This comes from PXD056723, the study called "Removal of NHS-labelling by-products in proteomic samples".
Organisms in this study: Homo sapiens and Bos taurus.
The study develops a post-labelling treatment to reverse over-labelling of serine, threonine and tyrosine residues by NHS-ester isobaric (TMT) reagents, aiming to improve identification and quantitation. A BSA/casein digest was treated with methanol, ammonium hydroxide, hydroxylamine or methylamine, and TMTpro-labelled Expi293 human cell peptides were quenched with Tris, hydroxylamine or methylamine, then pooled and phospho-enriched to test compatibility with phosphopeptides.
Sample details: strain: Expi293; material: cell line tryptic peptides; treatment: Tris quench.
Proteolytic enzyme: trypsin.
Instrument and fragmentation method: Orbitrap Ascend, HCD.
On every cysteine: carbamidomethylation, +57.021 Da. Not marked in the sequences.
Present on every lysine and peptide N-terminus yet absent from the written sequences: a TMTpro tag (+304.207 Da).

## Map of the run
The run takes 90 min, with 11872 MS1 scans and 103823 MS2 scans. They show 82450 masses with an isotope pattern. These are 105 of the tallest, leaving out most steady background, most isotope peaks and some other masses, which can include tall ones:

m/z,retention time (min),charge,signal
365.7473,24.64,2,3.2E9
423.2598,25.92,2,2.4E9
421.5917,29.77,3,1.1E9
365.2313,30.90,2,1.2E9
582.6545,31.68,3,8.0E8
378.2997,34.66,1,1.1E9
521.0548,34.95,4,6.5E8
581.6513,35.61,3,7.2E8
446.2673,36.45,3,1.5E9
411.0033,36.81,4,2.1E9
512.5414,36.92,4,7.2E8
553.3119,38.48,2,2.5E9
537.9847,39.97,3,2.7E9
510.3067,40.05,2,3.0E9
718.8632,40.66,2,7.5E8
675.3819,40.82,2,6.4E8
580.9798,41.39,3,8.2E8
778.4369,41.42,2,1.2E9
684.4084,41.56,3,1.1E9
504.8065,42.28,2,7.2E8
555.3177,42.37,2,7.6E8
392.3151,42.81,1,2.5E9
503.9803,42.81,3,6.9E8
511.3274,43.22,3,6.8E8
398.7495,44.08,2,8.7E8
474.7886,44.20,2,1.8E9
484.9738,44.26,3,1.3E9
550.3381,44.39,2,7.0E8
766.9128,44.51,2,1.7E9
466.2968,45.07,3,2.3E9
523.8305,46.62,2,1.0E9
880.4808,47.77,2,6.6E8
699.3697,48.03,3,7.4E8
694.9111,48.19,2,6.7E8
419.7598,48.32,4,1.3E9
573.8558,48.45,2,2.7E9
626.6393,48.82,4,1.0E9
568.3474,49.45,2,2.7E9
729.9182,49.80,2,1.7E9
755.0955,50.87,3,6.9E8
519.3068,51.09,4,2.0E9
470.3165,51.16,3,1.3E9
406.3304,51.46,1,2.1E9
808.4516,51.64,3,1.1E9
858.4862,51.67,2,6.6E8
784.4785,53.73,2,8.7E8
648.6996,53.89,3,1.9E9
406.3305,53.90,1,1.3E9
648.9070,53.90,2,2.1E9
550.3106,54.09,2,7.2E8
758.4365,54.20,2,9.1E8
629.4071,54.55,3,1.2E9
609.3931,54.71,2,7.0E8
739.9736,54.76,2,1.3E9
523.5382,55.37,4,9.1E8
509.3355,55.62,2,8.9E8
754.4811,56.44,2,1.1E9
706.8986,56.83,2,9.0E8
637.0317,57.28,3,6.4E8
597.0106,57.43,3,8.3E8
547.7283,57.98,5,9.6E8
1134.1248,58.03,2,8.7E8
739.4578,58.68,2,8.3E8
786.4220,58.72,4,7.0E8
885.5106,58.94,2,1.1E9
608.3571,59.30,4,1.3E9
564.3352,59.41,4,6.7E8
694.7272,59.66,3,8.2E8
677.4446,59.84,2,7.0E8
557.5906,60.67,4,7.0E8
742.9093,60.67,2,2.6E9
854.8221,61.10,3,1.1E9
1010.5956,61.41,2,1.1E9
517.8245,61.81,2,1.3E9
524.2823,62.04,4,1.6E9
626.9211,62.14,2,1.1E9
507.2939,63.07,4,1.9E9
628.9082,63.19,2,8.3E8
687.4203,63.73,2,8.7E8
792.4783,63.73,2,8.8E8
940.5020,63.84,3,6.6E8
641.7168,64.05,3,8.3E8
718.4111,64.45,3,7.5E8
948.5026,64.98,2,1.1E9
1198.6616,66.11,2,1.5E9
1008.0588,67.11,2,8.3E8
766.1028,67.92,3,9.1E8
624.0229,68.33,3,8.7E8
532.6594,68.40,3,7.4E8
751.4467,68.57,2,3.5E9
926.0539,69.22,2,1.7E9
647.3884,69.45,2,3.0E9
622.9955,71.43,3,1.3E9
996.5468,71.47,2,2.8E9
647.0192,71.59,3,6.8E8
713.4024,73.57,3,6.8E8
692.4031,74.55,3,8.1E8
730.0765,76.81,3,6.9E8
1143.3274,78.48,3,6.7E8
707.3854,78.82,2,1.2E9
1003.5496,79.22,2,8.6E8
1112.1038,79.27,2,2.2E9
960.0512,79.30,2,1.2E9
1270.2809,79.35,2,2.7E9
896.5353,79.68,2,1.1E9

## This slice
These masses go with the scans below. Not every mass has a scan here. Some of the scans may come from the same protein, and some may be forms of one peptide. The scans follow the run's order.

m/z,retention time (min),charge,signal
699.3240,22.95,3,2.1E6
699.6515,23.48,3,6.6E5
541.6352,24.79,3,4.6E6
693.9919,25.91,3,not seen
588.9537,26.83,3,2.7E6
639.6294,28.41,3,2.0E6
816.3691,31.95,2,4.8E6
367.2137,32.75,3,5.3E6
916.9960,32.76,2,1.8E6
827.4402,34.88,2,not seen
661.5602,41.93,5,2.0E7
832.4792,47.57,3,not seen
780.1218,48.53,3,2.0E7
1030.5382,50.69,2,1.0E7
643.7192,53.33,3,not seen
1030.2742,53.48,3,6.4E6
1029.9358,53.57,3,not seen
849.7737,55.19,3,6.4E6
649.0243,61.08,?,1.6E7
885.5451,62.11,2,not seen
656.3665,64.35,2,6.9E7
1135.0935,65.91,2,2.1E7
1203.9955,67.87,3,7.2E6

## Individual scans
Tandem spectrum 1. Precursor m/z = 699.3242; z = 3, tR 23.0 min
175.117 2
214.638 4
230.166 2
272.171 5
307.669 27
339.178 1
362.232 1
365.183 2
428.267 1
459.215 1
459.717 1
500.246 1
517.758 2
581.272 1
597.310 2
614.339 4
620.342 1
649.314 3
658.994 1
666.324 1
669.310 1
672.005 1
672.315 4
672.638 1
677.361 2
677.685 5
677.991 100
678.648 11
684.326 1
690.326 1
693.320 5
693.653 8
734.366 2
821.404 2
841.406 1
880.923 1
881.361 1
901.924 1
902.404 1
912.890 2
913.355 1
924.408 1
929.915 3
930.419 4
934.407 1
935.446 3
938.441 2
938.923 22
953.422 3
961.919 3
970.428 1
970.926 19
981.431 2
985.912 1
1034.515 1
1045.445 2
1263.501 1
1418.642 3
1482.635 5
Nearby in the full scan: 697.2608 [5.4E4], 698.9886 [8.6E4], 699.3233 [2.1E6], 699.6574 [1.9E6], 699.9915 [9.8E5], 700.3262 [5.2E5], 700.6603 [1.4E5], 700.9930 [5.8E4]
Peptide: GGSNGGSNVGM[Oxidation]EDGERPR (99%)
Protein: Protein PRRC2A (PRRC2A, P48634)
Matched peaks:
175.117 y1
272.171 y2
428.267 y3
214.638 y3(2+)
614.339 y5
307.669 y5(2+)
365.183 y6(2+)
581.272 y10(2+)
362.232 b1
620.342 b4
677.361 b5
734.366 b6
821.404 b7
935.446 b8
1034.515 b9
1482.635 b13
912.890 b16(2+)
597.310 y5-17
1045.445 y9-17
1418.642 b13-64
677.991 prec-64(3+)
693.320 prec-18(3+)
693.653 prec-17(3+)

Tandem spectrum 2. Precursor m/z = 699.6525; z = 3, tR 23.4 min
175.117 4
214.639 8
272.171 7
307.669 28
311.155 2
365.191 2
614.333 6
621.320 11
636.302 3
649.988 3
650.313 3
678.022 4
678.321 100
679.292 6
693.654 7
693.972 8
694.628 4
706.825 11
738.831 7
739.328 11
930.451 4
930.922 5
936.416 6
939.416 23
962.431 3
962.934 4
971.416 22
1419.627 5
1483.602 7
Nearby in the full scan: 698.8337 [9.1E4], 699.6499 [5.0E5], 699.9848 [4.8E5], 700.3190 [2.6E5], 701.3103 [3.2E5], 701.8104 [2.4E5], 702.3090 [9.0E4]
Against scan 1, the neutral mass is about 0.98 Da heavier. The peaks in common include scan 1's y1, y2, y3(2+), y5, y5(2+) and y6(2+). Moved by the same mass: scan 1's b4 to 621.320, b8 to 936.416, b13 to 1483.602.
Peptide: GGSN[Deamidated]GGSNVGM[Oxidation]EDGERPR (85%)
Protein: Protein PRRC2A (PRRC2A, P48634)
Matched peaks:
175.117 y1
272.171 y2
214.639 y3(2+)
614.333 y5
307.669 y5(2+)
365.191 y6(2+)
1419.627 y13
738.831 y14(2+)
621.320 b4
936.416 b8
1483.602 b13
706.825 y14-64(2+)
678.321 prec-64(3+)
693.654 prec-18(3+)
693.972 prec-17(3+)
739.328 y14(2+) isotope

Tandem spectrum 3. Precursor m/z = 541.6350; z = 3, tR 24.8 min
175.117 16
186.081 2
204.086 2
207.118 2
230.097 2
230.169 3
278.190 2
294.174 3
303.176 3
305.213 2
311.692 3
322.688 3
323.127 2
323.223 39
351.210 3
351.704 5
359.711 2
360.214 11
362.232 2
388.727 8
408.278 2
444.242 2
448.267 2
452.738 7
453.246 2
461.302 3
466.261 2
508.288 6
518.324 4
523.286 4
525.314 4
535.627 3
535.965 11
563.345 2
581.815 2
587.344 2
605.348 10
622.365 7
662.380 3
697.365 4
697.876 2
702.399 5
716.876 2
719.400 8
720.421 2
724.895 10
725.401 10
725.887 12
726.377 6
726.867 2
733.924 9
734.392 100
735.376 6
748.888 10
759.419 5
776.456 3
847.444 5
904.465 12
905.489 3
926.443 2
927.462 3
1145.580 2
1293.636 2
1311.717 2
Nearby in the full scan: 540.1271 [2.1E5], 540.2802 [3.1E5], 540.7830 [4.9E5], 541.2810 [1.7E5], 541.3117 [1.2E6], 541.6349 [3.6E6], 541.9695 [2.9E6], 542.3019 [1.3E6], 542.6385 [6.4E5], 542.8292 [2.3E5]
Peptide: GVGSGGQGPPPPRR (99%)
Protein: Protein PRRC2A (PRRC2A, P48634)
Matched peaks:
175.117 y1
525.314 y4
622.365 y5
311.692 y5(2+)
360.214 y6(2+)
776.456 y7
388.727 y7(2+)
581.815 y12(2+)
362.232 b1
461.302 b2
518.324 b3
605.348 b4
662.380 b5
719.400 b6
847.444 b7
904.465 b8
724.895 b13(2+)
508.288 y4-17
303.176 y5-17(2+)
702.399 y6-17
351.704 y6-17(2+)
759.419 y7-17
444.242 y8-17(2+)
1145.580 y12-17
587.344 b4-18
535.627 prec-18(3+)
535.965 prec-17(3+)
351.210 internal-PPR
448.267 internal-PPPR
305.213 intact tag
725.401 b13(2+) isotope

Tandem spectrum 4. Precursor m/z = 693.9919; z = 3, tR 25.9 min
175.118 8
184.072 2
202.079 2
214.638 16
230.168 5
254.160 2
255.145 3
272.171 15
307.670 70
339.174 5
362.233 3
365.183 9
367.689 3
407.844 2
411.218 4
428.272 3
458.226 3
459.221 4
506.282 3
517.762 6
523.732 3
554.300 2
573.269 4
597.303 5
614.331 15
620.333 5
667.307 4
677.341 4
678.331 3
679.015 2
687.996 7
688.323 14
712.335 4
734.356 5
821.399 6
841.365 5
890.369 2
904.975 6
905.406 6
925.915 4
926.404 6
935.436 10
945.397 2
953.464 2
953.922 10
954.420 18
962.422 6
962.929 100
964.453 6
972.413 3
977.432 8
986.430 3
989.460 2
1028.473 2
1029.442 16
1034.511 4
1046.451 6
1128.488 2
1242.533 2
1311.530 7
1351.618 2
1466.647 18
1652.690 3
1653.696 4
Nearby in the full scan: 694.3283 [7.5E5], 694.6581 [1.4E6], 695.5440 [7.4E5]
Compared with scan 1, the neutral mass is about 16.00 Da lighter. Recurring here: scan 1's b9, y1, y2, y3, y3(2+), y5, y5(2+) and y6(2+). Moved by the same mass, divided by the ion's charge: that scan's b13 to 1466.647, y10(2+) to 573.269.
Peptide: GGSNGGSNVGMEDGERPR (99%)
Protein: Protein PRRC2A (PRRC2A, P48634)
Matched peaks:
175.118 y1
272.171 y2
428.272 y3
214.638 y3(2+)
614.331 y5
307.670 y5(2+)
365.183 y6(2+)
989.460 y8
1046.451 y9
523.732 y9(2+)
573.269 y10(2+)
362.233 b1
506.282 b3
620.333 b4
677.341 b5
734.356 b6
821.399 b7
935.436 b8
1034.511 b9
1351.618 b12
1466.647 b13
1652.690 b15
254.160 y2-18
255.145 y2-17
597.303 y5-17
712.335 y6-17
841.365 y7-17
972.413 y8-17
1028.473 y9-18
1029.442 y9-17
1128.488 y10-17
1242.533 y11-17
687.996 prec-18(3+)
688.323 prec-17(3+)
184.072 internal-SN-18
202.079 internal-SN
1653.696 b15 isotope

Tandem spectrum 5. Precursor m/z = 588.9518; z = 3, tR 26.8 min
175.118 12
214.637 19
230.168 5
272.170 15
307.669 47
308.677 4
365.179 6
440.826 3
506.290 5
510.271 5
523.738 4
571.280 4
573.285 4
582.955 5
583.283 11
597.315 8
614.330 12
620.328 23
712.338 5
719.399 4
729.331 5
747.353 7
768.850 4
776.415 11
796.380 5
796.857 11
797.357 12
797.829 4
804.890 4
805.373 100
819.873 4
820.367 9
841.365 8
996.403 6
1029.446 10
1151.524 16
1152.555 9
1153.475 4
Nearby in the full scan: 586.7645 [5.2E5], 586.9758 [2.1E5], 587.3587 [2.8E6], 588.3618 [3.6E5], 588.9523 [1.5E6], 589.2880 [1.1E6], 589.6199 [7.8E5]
Against scan 4, the neutral mass is about 315.12 Da lighter. Recurring here: that scan's b4, y1, y2, y3(2+), y5, y5(2+), y6(2+) and y9(2+). Moved by the same mass: that scan's b9 to 719.399 (b5 here), b13 to 1151.524 (b9 here).
Peptide: GGSNVGMEDGERPR (99%)
Protein: Protein PRRC2A (PRRC2A, P48634)
Matched peaks:
175.118 y1
272.170 y2
214.637 y3(2+)
614.330 y5
307.669 y5(2+)
365.179 y6(2+)
523.738 y9(2+)
506.290 b3
620.328 b4
719.399 b5
776.415 b6
1151.524 b9
747.353 b12(2+)
597.315 y5-17
712.338 y6-17
841.365 y7-17
1029.446 y9-17
582.955 prec-18(3+)
583.283 prec-17(3+)

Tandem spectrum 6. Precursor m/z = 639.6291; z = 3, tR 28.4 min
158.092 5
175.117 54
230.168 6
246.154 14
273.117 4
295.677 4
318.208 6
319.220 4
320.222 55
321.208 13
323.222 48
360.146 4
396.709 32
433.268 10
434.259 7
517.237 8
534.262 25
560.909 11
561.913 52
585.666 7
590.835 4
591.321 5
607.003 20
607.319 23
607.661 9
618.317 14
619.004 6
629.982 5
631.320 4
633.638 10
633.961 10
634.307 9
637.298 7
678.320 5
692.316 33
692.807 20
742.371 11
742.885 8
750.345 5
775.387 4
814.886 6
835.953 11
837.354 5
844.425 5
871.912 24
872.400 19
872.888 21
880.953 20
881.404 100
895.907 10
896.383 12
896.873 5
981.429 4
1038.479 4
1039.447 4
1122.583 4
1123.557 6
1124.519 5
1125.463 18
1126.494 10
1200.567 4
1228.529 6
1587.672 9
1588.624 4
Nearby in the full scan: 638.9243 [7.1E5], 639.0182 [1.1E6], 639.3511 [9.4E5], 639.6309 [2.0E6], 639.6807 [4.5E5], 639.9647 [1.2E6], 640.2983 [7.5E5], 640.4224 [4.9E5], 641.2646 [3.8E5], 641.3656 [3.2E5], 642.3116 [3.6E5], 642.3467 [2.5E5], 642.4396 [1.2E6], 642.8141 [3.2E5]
Peptide: ERSDSGGSSSEPFDR (99%)
Protein: Protein PRRC2A (PRRC2A, P48634)
Matched peaks:
175.117 y1
534.262 y4
750.345 y6
837.354 y7
981.429 y9
1125.463 y11
434.259 b1
295.677 b2(2+)
396.709 b4(2+)
692.316 b11(2+)
158.092 y1-17
273.117 y2-17
517.237 y4-17
775.387 b4-17
633.638 prec-18(3+)
633.961 prec-17(3+)

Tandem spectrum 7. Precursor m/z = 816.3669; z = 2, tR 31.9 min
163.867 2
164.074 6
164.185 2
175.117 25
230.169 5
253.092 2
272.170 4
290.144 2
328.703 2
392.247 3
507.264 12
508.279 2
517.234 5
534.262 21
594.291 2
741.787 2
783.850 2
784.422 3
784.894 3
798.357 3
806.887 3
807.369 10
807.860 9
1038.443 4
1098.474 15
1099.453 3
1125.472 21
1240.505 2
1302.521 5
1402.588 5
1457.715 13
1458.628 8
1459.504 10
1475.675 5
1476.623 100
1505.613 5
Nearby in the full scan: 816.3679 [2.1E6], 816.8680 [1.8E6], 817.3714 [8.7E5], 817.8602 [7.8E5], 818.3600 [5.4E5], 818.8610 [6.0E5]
Compared with scan 6, this peptide measures about 285.15 Da lighter. The peaks in common include scan 6's y1, y4 and y11.
Peptide: SDSGGSSSEPFDR (99%)
Protein: Protein PRRC2A (PRRC2A, P48634)
Matched peaks:
175.117 y1
290.144 y2
534.262 y4
1038.443 y10
1125.472 y11
1240.505 y12
392.247 b1
507.264 b2
594.291 b3
1098.474 b9
517.234 y4-17
807.369 prec-18(2+)
807.860 prec-17(2+)

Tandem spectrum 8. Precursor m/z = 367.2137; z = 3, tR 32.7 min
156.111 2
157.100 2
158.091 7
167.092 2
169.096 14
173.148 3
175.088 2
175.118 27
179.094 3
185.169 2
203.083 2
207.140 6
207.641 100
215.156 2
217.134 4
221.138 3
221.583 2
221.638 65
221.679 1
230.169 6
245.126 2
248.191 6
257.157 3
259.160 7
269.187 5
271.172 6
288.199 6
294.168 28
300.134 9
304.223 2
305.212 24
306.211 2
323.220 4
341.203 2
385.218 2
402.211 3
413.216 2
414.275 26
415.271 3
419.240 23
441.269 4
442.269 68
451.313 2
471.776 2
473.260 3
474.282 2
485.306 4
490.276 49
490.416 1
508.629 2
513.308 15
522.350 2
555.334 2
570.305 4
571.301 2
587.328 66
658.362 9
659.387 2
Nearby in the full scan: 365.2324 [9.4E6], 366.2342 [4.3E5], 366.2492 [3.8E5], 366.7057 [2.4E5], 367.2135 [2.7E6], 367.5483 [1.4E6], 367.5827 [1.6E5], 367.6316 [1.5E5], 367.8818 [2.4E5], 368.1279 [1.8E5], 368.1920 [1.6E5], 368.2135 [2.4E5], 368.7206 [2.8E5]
Peptide: HAPAMLR (99%)
Protein: Protein PRRC2A (PRRC2A, P48634)
Matched peaks:
175.118 y1
288.199 y2
419.240 y3
490.276 y4
587.328 y5
294.168 y5(2+)
658.362 y6
442.269 b1
221.638 b1(2+)
513.308 b2
257.157 b2(2+)
341.203 b4(2+)
158.091 y1-17
271.172 y2-17
402.211 y3-17
570.305 y5-17
414.275 a1
485.306 a2
169.096 internal-AP
175.088 internal-AM-28
203.083 internal-AM
300.134 internal-PAM
413.216 internal-PAML
305.212 intact tag

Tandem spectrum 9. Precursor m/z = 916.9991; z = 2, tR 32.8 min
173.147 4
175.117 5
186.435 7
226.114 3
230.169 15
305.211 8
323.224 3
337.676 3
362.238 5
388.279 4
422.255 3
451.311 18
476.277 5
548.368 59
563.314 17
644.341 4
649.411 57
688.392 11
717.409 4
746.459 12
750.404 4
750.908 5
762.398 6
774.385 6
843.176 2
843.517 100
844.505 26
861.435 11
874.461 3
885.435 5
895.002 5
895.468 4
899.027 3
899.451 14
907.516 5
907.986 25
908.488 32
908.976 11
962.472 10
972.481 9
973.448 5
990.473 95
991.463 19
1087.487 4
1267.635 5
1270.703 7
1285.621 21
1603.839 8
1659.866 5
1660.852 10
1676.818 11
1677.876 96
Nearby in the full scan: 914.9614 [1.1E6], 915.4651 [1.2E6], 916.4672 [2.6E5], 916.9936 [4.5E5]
Peptide: GNSPNSEPPTPK (99%)
Protein: Protein PRRC2A (PRRC2A, P48634)
Matched peaks:
451.311 y1
548.368 y2
649.411 y3
746.459 y4
843.517 y5
1270.703 y9
362.238 b1
476.277 b2
563.314 b3
774.385 b5
861.435 b6
990.473 b7
1285.621 b10
972.481 b7-18
973.448 b7-17
1267.635 b10-18
962.472 a7
907.986 prec-18(2+)
908.488 prec-17(2+)
305.211 intact tag

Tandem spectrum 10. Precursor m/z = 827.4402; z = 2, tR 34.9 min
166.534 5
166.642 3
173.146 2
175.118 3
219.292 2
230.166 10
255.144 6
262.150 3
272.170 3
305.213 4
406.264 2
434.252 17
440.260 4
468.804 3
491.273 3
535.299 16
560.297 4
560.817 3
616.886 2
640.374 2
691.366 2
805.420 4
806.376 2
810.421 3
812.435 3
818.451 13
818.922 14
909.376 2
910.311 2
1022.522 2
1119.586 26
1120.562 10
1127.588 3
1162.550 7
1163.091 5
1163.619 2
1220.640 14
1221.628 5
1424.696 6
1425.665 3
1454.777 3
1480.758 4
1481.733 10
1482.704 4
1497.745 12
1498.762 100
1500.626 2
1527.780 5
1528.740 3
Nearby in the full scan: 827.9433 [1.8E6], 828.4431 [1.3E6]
Peptide: ETPPNGNLSPAPR (99%)
Protein: Protein PRRC2A (PRRC2A, P48634)
Matched peaks:
175.118 y1
272.170 y2
440.260 y4
640.374 y6
1022.522 y10
1119.586 y11
560.297 y11(2+)
1220.640 y12
434.252 b1
535.299 b2
1127.588 b8
255.144 y2-17
406.264 a1
818.451 prec-18(2+)
818.922 prec-17(2+)
305.213 intact tag

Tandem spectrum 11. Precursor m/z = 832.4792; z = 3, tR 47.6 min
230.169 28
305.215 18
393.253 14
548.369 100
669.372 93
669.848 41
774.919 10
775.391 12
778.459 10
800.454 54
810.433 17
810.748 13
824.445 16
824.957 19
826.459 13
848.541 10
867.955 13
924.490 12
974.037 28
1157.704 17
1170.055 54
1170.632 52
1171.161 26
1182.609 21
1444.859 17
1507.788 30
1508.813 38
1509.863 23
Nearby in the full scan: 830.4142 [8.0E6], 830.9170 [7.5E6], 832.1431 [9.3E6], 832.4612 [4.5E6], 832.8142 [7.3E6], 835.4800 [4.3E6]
Peptide: AENKGNDPNVSLVPK as its M+1 isotope (80%)
Protein: Protein PRRC2A (PRRC2A, P48634), if the peptide is right
Matched peaks:
548.369 y2
1157.704 y8
669.372 b7(2+)
774.919 b9(2+)
824.445 b10(2+)
867.955 b11(2+)
924.490 b12(2+)
974.037 b13(2+)
826.459 prec-17(3+)

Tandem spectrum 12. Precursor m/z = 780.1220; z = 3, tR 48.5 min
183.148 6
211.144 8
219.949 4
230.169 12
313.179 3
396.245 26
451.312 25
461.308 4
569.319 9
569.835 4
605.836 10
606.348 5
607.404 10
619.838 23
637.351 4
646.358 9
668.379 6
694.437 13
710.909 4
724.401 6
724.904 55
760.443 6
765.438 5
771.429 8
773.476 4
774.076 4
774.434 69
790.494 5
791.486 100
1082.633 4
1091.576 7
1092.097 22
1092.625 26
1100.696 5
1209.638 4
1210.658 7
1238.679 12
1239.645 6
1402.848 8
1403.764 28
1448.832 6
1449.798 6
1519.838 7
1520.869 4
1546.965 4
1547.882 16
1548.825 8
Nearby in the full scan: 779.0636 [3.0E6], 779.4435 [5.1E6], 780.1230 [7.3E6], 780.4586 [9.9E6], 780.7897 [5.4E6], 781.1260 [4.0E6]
Peptide: RPPAAPENTPLVPSGVK (99%)
Protein: Protein PRRC2A (PRRC2A, P48634)
Matched peaks:
451.312 y1
607.404 y3
694.437 y4
791.486 y5
396.245 y5(2+)
1100.696 y8
771.429 y12(2+)
461.308 b1
569.319 b8(2+)
1238.679 b9
619.838 b9(2+)
668.379 b10(2+)
1448.832 b11
724.904 b11(2+)
1547.882 b12
774.434 b12(2+)
773.476 y5-18
765.438 b12-18(2+)
183.148 internal-PL-28
211.144 internal-PL

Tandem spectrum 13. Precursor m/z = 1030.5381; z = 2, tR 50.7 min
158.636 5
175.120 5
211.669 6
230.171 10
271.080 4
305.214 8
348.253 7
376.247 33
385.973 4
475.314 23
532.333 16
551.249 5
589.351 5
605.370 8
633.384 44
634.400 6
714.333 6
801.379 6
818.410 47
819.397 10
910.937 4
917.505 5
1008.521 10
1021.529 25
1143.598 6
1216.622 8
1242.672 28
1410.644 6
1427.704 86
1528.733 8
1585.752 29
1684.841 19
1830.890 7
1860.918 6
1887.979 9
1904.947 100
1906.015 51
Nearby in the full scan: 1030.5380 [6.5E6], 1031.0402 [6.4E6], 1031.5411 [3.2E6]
Peptide: AVGTPGGGGGGAVPGISAMSR (90%)
Protein: Protein PRRC2A (PRRC2A, P48634)
Matched peaks:
175.120 y1
551.249 y5
818.410 y8
917.505 y9
1216.622 y14
1427.704 y17
1528.733 y18
1585.752 y19
1684.841 y20
376.247 b1
475.314 b2
532.333 b3
633.384 b4
1143.598 b12
1242.672 b13
801.379 y8-17
1410.644 y17-17
348.253 a1
1021.529 prec-18(2+)
305.214 intact tag

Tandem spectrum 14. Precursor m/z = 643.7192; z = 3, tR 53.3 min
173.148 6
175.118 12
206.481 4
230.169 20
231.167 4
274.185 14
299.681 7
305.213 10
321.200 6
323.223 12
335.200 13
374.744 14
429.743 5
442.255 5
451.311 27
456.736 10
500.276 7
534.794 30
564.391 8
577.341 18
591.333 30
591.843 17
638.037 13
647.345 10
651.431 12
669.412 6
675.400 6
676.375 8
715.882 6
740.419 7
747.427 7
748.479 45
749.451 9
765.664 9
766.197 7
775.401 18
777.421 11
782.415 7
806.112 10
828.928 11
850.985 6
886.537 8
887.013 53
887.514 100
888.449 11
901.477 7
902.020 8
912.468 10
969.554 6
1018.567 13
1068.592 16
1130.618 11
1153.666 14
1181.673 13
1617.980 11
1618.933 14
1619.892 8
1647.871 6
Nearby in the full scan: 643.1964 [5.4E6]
Peptide: RMPPPANLPSLK (90%)
Protein: Protein PRRC2A (PRRC2A, P48634) (or a close relative)
Matched peaks:
451.311 y1
564.391 y2
651.431 y3
748.479 y4
374.744 y4(2+)
669.412 y10(2+)
442.255 b5(2+)
1068.592 b7
534.794 b7(2+)
1181.673 b8
591.333 b8(2+)
274.185 y2-17(2+)
1153.666 a8
638.037 prec-17(3+)
305.213 intact tag
Looks chimeric with: ELETVAAHQFPEVR/3 at m/z 644.01, with y1 175.118, y4 500.276, y5 647.345, b3 676.375, y6 775.401, b4 777.421, b7 1018.567

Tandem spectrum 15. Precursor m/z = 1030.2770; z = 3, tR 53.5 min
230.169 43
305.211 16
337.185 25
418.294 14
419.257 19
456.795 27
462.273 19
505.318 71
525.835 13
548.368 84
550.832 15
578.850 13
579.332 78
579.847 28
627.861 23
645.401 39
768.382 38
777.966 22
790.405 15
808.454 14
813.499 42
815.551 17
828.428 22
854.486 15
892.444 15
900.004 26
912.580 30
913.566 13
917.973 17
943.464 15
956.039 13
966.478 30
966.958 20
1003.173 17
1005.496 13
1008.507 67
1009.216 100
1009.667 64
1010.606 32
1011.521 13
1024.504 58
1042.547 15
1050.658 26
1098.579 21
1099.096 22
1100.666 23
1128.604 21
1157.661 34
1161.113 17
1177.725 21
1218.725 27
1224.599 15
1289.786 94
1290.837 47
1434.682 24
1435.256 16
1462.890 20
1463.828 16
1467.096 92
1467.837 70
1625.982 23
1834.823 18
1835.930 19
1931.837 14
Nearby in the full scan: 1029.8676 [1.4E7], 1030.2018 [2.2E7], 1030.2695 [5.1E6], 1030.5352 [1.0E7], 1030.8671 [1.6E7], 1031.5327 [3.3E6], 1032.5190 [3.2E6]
Peptide: LKAEPAAPPAAPSTPAPPPAVPK as its M+1 isotope (90%)
Protein: Protein PRRC2A (PRRC2A, P48634)
Matched peaks:
548.368 y2
912.580 y6
456.795 y6(2+)
505.318 y7(2+)
1177.725 y9
900.004 y16(2+)
418.294 b1
1050.658 b4
525.835 b4(2+)
1289.786 b7
645.401 b7(2+)
777.966 b10(2+)
1625.982 b11
813.499 b11(2+)
956.039 b14(2+)
337.185 internal-PAAP
305.211 intact tag

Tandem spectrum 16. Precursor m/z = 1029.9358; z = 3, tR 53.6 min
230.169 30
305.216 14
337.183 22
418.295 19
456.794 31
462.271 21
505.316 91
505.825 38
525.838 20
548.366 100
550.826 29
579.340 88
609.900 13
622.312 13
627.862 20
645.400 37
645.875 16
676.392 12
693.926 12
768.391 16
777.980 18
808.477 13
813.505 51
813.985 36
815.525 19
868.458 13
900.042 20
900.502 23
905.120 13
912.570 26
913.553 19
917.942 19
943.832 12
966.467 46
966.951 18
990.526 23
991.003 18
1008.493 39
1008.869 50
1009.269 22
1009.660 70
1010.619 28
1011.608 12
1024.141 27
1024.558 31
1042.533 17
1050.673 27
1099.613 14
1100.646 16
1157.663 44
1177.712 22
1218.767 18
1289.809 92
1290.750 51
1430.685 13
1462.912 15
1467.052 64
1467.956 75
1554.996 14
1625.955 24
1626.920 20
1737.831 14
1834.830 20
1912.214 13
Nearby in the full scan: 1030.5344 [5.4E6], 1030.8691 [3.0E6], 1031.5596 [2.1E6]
Peptide: LKAEPAAPPAAPSTPAPPPAVPK (99%)
Protein: Protein PRRC2A (PRRC2A, P48634)
Matched peaks:
548.366 y2
815.525 y5
912.570 y6
456.794 y6(2+)
505.316 y7(2+)
1177.712 y9
418.295 b1
1050.673 b4
525.838 b4(2+)
1218.767 b6
1289.809 b7
645.400 b7(2+)
693.926 b8(2+)
777.980 b10(2+)
1625.955 b11
813.505 b11(2+)
337.183 internal-PAAP

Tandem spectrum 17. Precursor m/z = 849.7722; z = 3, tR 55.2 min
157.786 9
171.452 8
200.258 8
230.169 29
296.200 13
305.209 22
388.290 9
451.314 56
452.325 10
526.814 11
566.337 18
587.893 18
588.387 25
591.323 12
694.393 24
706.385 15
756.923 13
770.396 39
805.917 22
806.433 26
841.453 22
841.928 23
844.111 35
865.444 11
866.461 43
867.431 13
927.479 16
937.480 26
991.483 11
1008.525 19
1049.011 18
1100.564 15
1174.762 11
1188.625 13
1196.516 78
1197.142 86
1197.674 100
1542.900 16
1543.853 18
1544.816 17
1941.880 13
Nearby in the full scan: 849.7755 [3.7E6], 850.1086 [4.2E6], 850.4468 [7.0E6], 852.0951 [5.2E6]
Peptide: FSREEFPTLQAAGDQDK (99%)
Protein: Protein PRRC2A (PRRC2A, P48634)
Matched peaks:
451.314 y1
566.337 y2
694.393 y3
866.461 y5
937.480 y6
1008.525 y7
1100.564 b6
706.385 b9(2+)
770.396 b10(2+)
805.917 b11(2+)
841.453 b12(2+)
927.479 b14(2+)
991.483 b15(2+)
1049.011 b16(2+)
806.433 b4-18
844.111 prec-17(3+)
305.209 intact tag

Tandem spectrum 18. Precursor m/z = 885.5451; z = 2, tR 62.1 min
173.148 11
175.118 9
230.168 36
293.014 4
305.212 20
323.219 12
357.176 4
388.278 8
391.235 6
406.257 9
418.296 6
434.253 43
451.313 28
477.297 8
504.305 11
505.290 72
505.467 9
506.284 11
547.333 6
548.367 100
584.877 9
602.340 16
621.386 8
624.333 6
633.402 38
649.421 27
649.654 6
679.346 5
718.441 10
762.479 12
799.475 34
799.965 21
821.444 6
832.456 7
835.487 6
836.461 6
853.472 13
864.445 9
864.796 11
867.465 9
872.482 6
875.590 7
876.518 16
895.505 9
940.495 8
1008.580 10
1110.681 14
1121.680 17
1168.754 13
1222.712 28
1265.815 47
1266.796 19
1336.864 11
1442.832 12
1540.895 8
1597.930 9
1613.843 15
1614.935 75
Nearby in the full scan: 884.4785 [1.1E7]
Peptide: EAPPPVLLTPK (99%)
Protein: Protein PRRC2A (PRRC2A, P48634)
Matched peaks:
451.313 y1
548.367 y2
649.421 y3
875.590 y5
1168.754 y8
584.877 y8(2+)
1265.815 y9
633.402 y9(2+)
1336.864 y10
434.253 b1
505.290 b2
602.340 b3
895.505 b6
1008.580 b7
1121.680 b8
1222.712 b9
406.257 a1
477.297 a2
305.212 intact tag

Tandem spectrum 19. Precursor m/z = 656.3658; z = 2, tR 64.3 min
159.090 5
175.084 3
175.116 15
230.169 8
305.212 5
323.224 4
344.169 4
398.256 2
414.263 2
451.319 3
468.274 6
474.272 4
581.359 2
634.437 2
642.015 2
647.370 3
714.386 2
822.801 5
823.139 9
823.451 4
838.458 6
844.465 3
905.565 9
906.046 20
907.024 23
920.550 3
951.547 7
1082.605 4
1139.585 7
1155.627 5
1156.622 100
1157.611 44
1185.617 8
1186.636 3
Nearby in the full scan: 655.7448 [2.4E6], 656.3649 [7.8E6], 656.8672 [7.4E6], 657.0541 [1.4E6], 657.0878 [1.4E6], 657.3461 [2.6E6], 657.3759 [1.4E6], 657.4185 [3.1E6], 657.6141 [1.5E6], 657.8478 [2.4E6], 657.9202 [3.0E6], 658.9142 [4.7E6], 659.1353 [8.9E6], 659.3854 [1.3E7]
Peptide: YIQELWR (75%)
Protein: Large ribosomal subunit protein eL15 (RPL15, P61313), if the peptide is right
Matched peaks:
175.116 y1
844.465 y6
468.274 b1
581.359 b2
838.458 b4
951.547 b5
344.169 y2-17
647.370 prec-18(2+)
159.090 imm. W
305.212 intact tag

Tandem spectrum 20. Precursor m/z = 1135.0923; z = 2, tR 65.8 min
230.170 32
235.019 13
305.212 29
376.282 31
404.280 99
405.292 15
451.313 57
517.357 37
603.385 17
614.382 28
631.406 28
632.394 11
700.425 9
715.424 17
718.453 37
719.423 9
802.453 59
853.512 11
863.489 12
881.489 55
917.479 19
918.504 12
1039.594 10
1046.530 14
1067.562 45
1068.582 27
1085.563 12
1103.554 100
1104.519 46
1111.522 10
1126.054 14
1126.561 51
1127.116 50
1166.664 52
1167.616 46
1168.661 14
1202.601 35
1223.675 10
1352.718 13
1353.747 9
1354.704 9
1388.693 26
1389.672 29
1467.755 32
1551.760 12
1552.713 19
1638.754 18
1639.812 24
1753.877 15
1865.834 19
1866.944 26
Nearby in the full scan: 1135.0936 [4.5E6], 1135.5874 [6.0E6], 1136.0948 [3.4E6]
Peptide: VLNSYWVGEDSTYK (99%)
Protein: Large ribosomal subunit protein eL15 (RPL15, P61313)
Matched peaks:
451.313 y1
614.382 y2
715.424 y3
802.453 y4
917.479 y5
1046.530 y6
1103.554 y7
1202.601 y8
1388.693 y9
1551.760 y10
1638.754 y11
404.280 b1
517.357 b2
631.406 b3
718.453 b4
881.489 b5
1067.562 b6
1166.664 b7
1223.675 b8
1352.718 b9
1467.755 b10
1085.563 y7-18
700.425 b4-18
863.489 b5-18
376.282 a1
1126.561 prec-17(2+)
305.212 intact tag

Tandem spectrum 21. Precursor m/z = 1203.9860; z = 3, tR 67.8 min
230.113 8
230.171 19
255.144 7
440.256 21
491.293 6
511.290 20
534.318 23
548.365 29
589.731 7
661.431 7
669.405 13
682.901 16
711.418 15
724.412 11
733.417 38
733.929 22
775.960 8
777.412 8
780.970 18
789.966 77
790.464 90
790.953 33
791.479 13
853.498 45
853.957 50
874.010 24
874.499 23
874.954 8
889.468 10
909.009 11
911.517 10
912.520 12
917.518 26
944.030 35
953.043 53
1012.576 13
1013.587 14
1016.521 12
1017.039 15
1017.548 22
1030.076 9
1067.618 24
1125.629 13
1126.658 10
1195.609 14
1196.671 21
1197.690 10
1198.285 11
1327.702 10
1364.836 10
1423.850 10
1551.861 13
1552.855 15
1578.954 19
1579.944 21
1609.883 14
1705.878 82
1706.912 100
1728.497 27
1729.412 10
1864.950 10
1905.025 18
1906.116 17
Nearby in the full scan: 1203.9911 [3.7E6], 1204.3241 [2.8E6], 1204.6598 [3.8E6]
Peptide: GSEGKPSLTLPASAPGPEEALTTVTVAPAPR (90%)
Protein: Protein PRRC2A (PRRC2A, P48634)
Matched peaks:
440.256 y4
511.290 y5
711.418 y7
911.517 y9
1012.576 y10
1196.671 y12
1551.861 y15
1705.878 y17
1016.521 y21(2+)
1067.618 b5
534.318 b5(2+)
682.901 b8(2+)
733.417 b9(2+)
1578.954 b10
789.966 b10(2+)
874.010 b12(2+)
917.518 b13(2+)
953.043 b14(2+)
1030.076 b16(2+)
255.144 y2-17
724.412 b9-18(2+)
780.970 b10-18(2+)
909.009 b13-17(2+)
944.030 b14-18(2+)
230.113 internal-ASA
790.464 b10(2+) isotope
1013.587 y10 isotope
1552.855 y15 isotope

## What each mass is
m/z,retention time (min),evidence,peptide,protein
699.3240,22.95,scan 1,GGSNGGSNVGM[Oxidation]EDGERPR,PRRC2A
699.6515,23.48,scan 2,GGSN[Deamidated]GGSNVGM[Oxidation]EDGERPR,PRRC2A
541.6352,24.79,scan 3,GVGSGGQGPPPPRR,PRRC2A
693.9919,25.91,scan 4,GGSNGGSNVGMEDGERPR,PRRC2A
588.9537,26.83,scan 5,GGSNVGMEDGERPR,PRRC2A
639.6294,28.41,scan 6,ERSDSGGSSSEPFDR,PRRC2A
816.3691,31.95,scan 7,SDSGGSSSEPFDR,PRRC2A
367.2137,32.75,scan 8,HAPAMLR,PRRC2A
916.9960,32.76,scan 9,GNSPNSEPPTPK,PRRC2A
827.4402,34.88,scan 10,ETPPNGNLSPAPR,PRRC2A
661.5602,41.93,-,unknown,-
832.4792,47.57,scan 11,AENKGNDPNVSLVPK as its M+1 isotope (uncertain),"PRRC2A, if the peptide is right"
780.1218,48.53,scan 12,RPPAAPENTPLVPSGVK,PRRC2A
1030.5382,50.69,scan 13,AVGTPGGGGGGAVPGISAMSR,PRRC2A
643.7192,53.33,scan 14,RMPPPANLPSLK,PRRC2A (or a close relative)
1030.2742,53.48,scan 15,LKAEPAAPPAAPSTPAPPPAVPK as its M+1 isotope,PRRC2A
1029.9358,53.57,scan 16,LKAEPAAPPAAPSTPAPPPAVPK,PRRC2A
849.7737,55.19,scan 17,FSREEFPTLQAAGDQDK,PRRC2A
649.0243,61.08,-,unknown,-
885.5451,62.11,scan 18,EAPPPVLLTPK,PRRC2A
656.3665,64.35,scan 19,YIQELWR (uncertain),"RPL15, if the peptide is right"
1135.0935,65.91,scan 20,VLNSYWVGEDSTYK,RPL15
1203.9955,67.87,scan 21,GSEGKPSLTLPASAPGPEEALTTVTVAPAPR,PRRC2A

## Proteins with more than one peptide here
- Scans 1, 2, 3, 4, 5, 6, 7, 8, 9, 10, 12, 13, 14, 15, 16, 17, 18 and 21: 15 peptides of Protein PRRC2A (PRRC2A, P48634). These scans cover residues 55-66, 124-140, 165-181, 378-389, 504-526, 757-778, 905-918, 996-1008, 1224-1241, 1270-1300 and 1339-1370 of its 2157 residues. 1 of the peptides could also come from a close relative. Scan 11 may belong here too.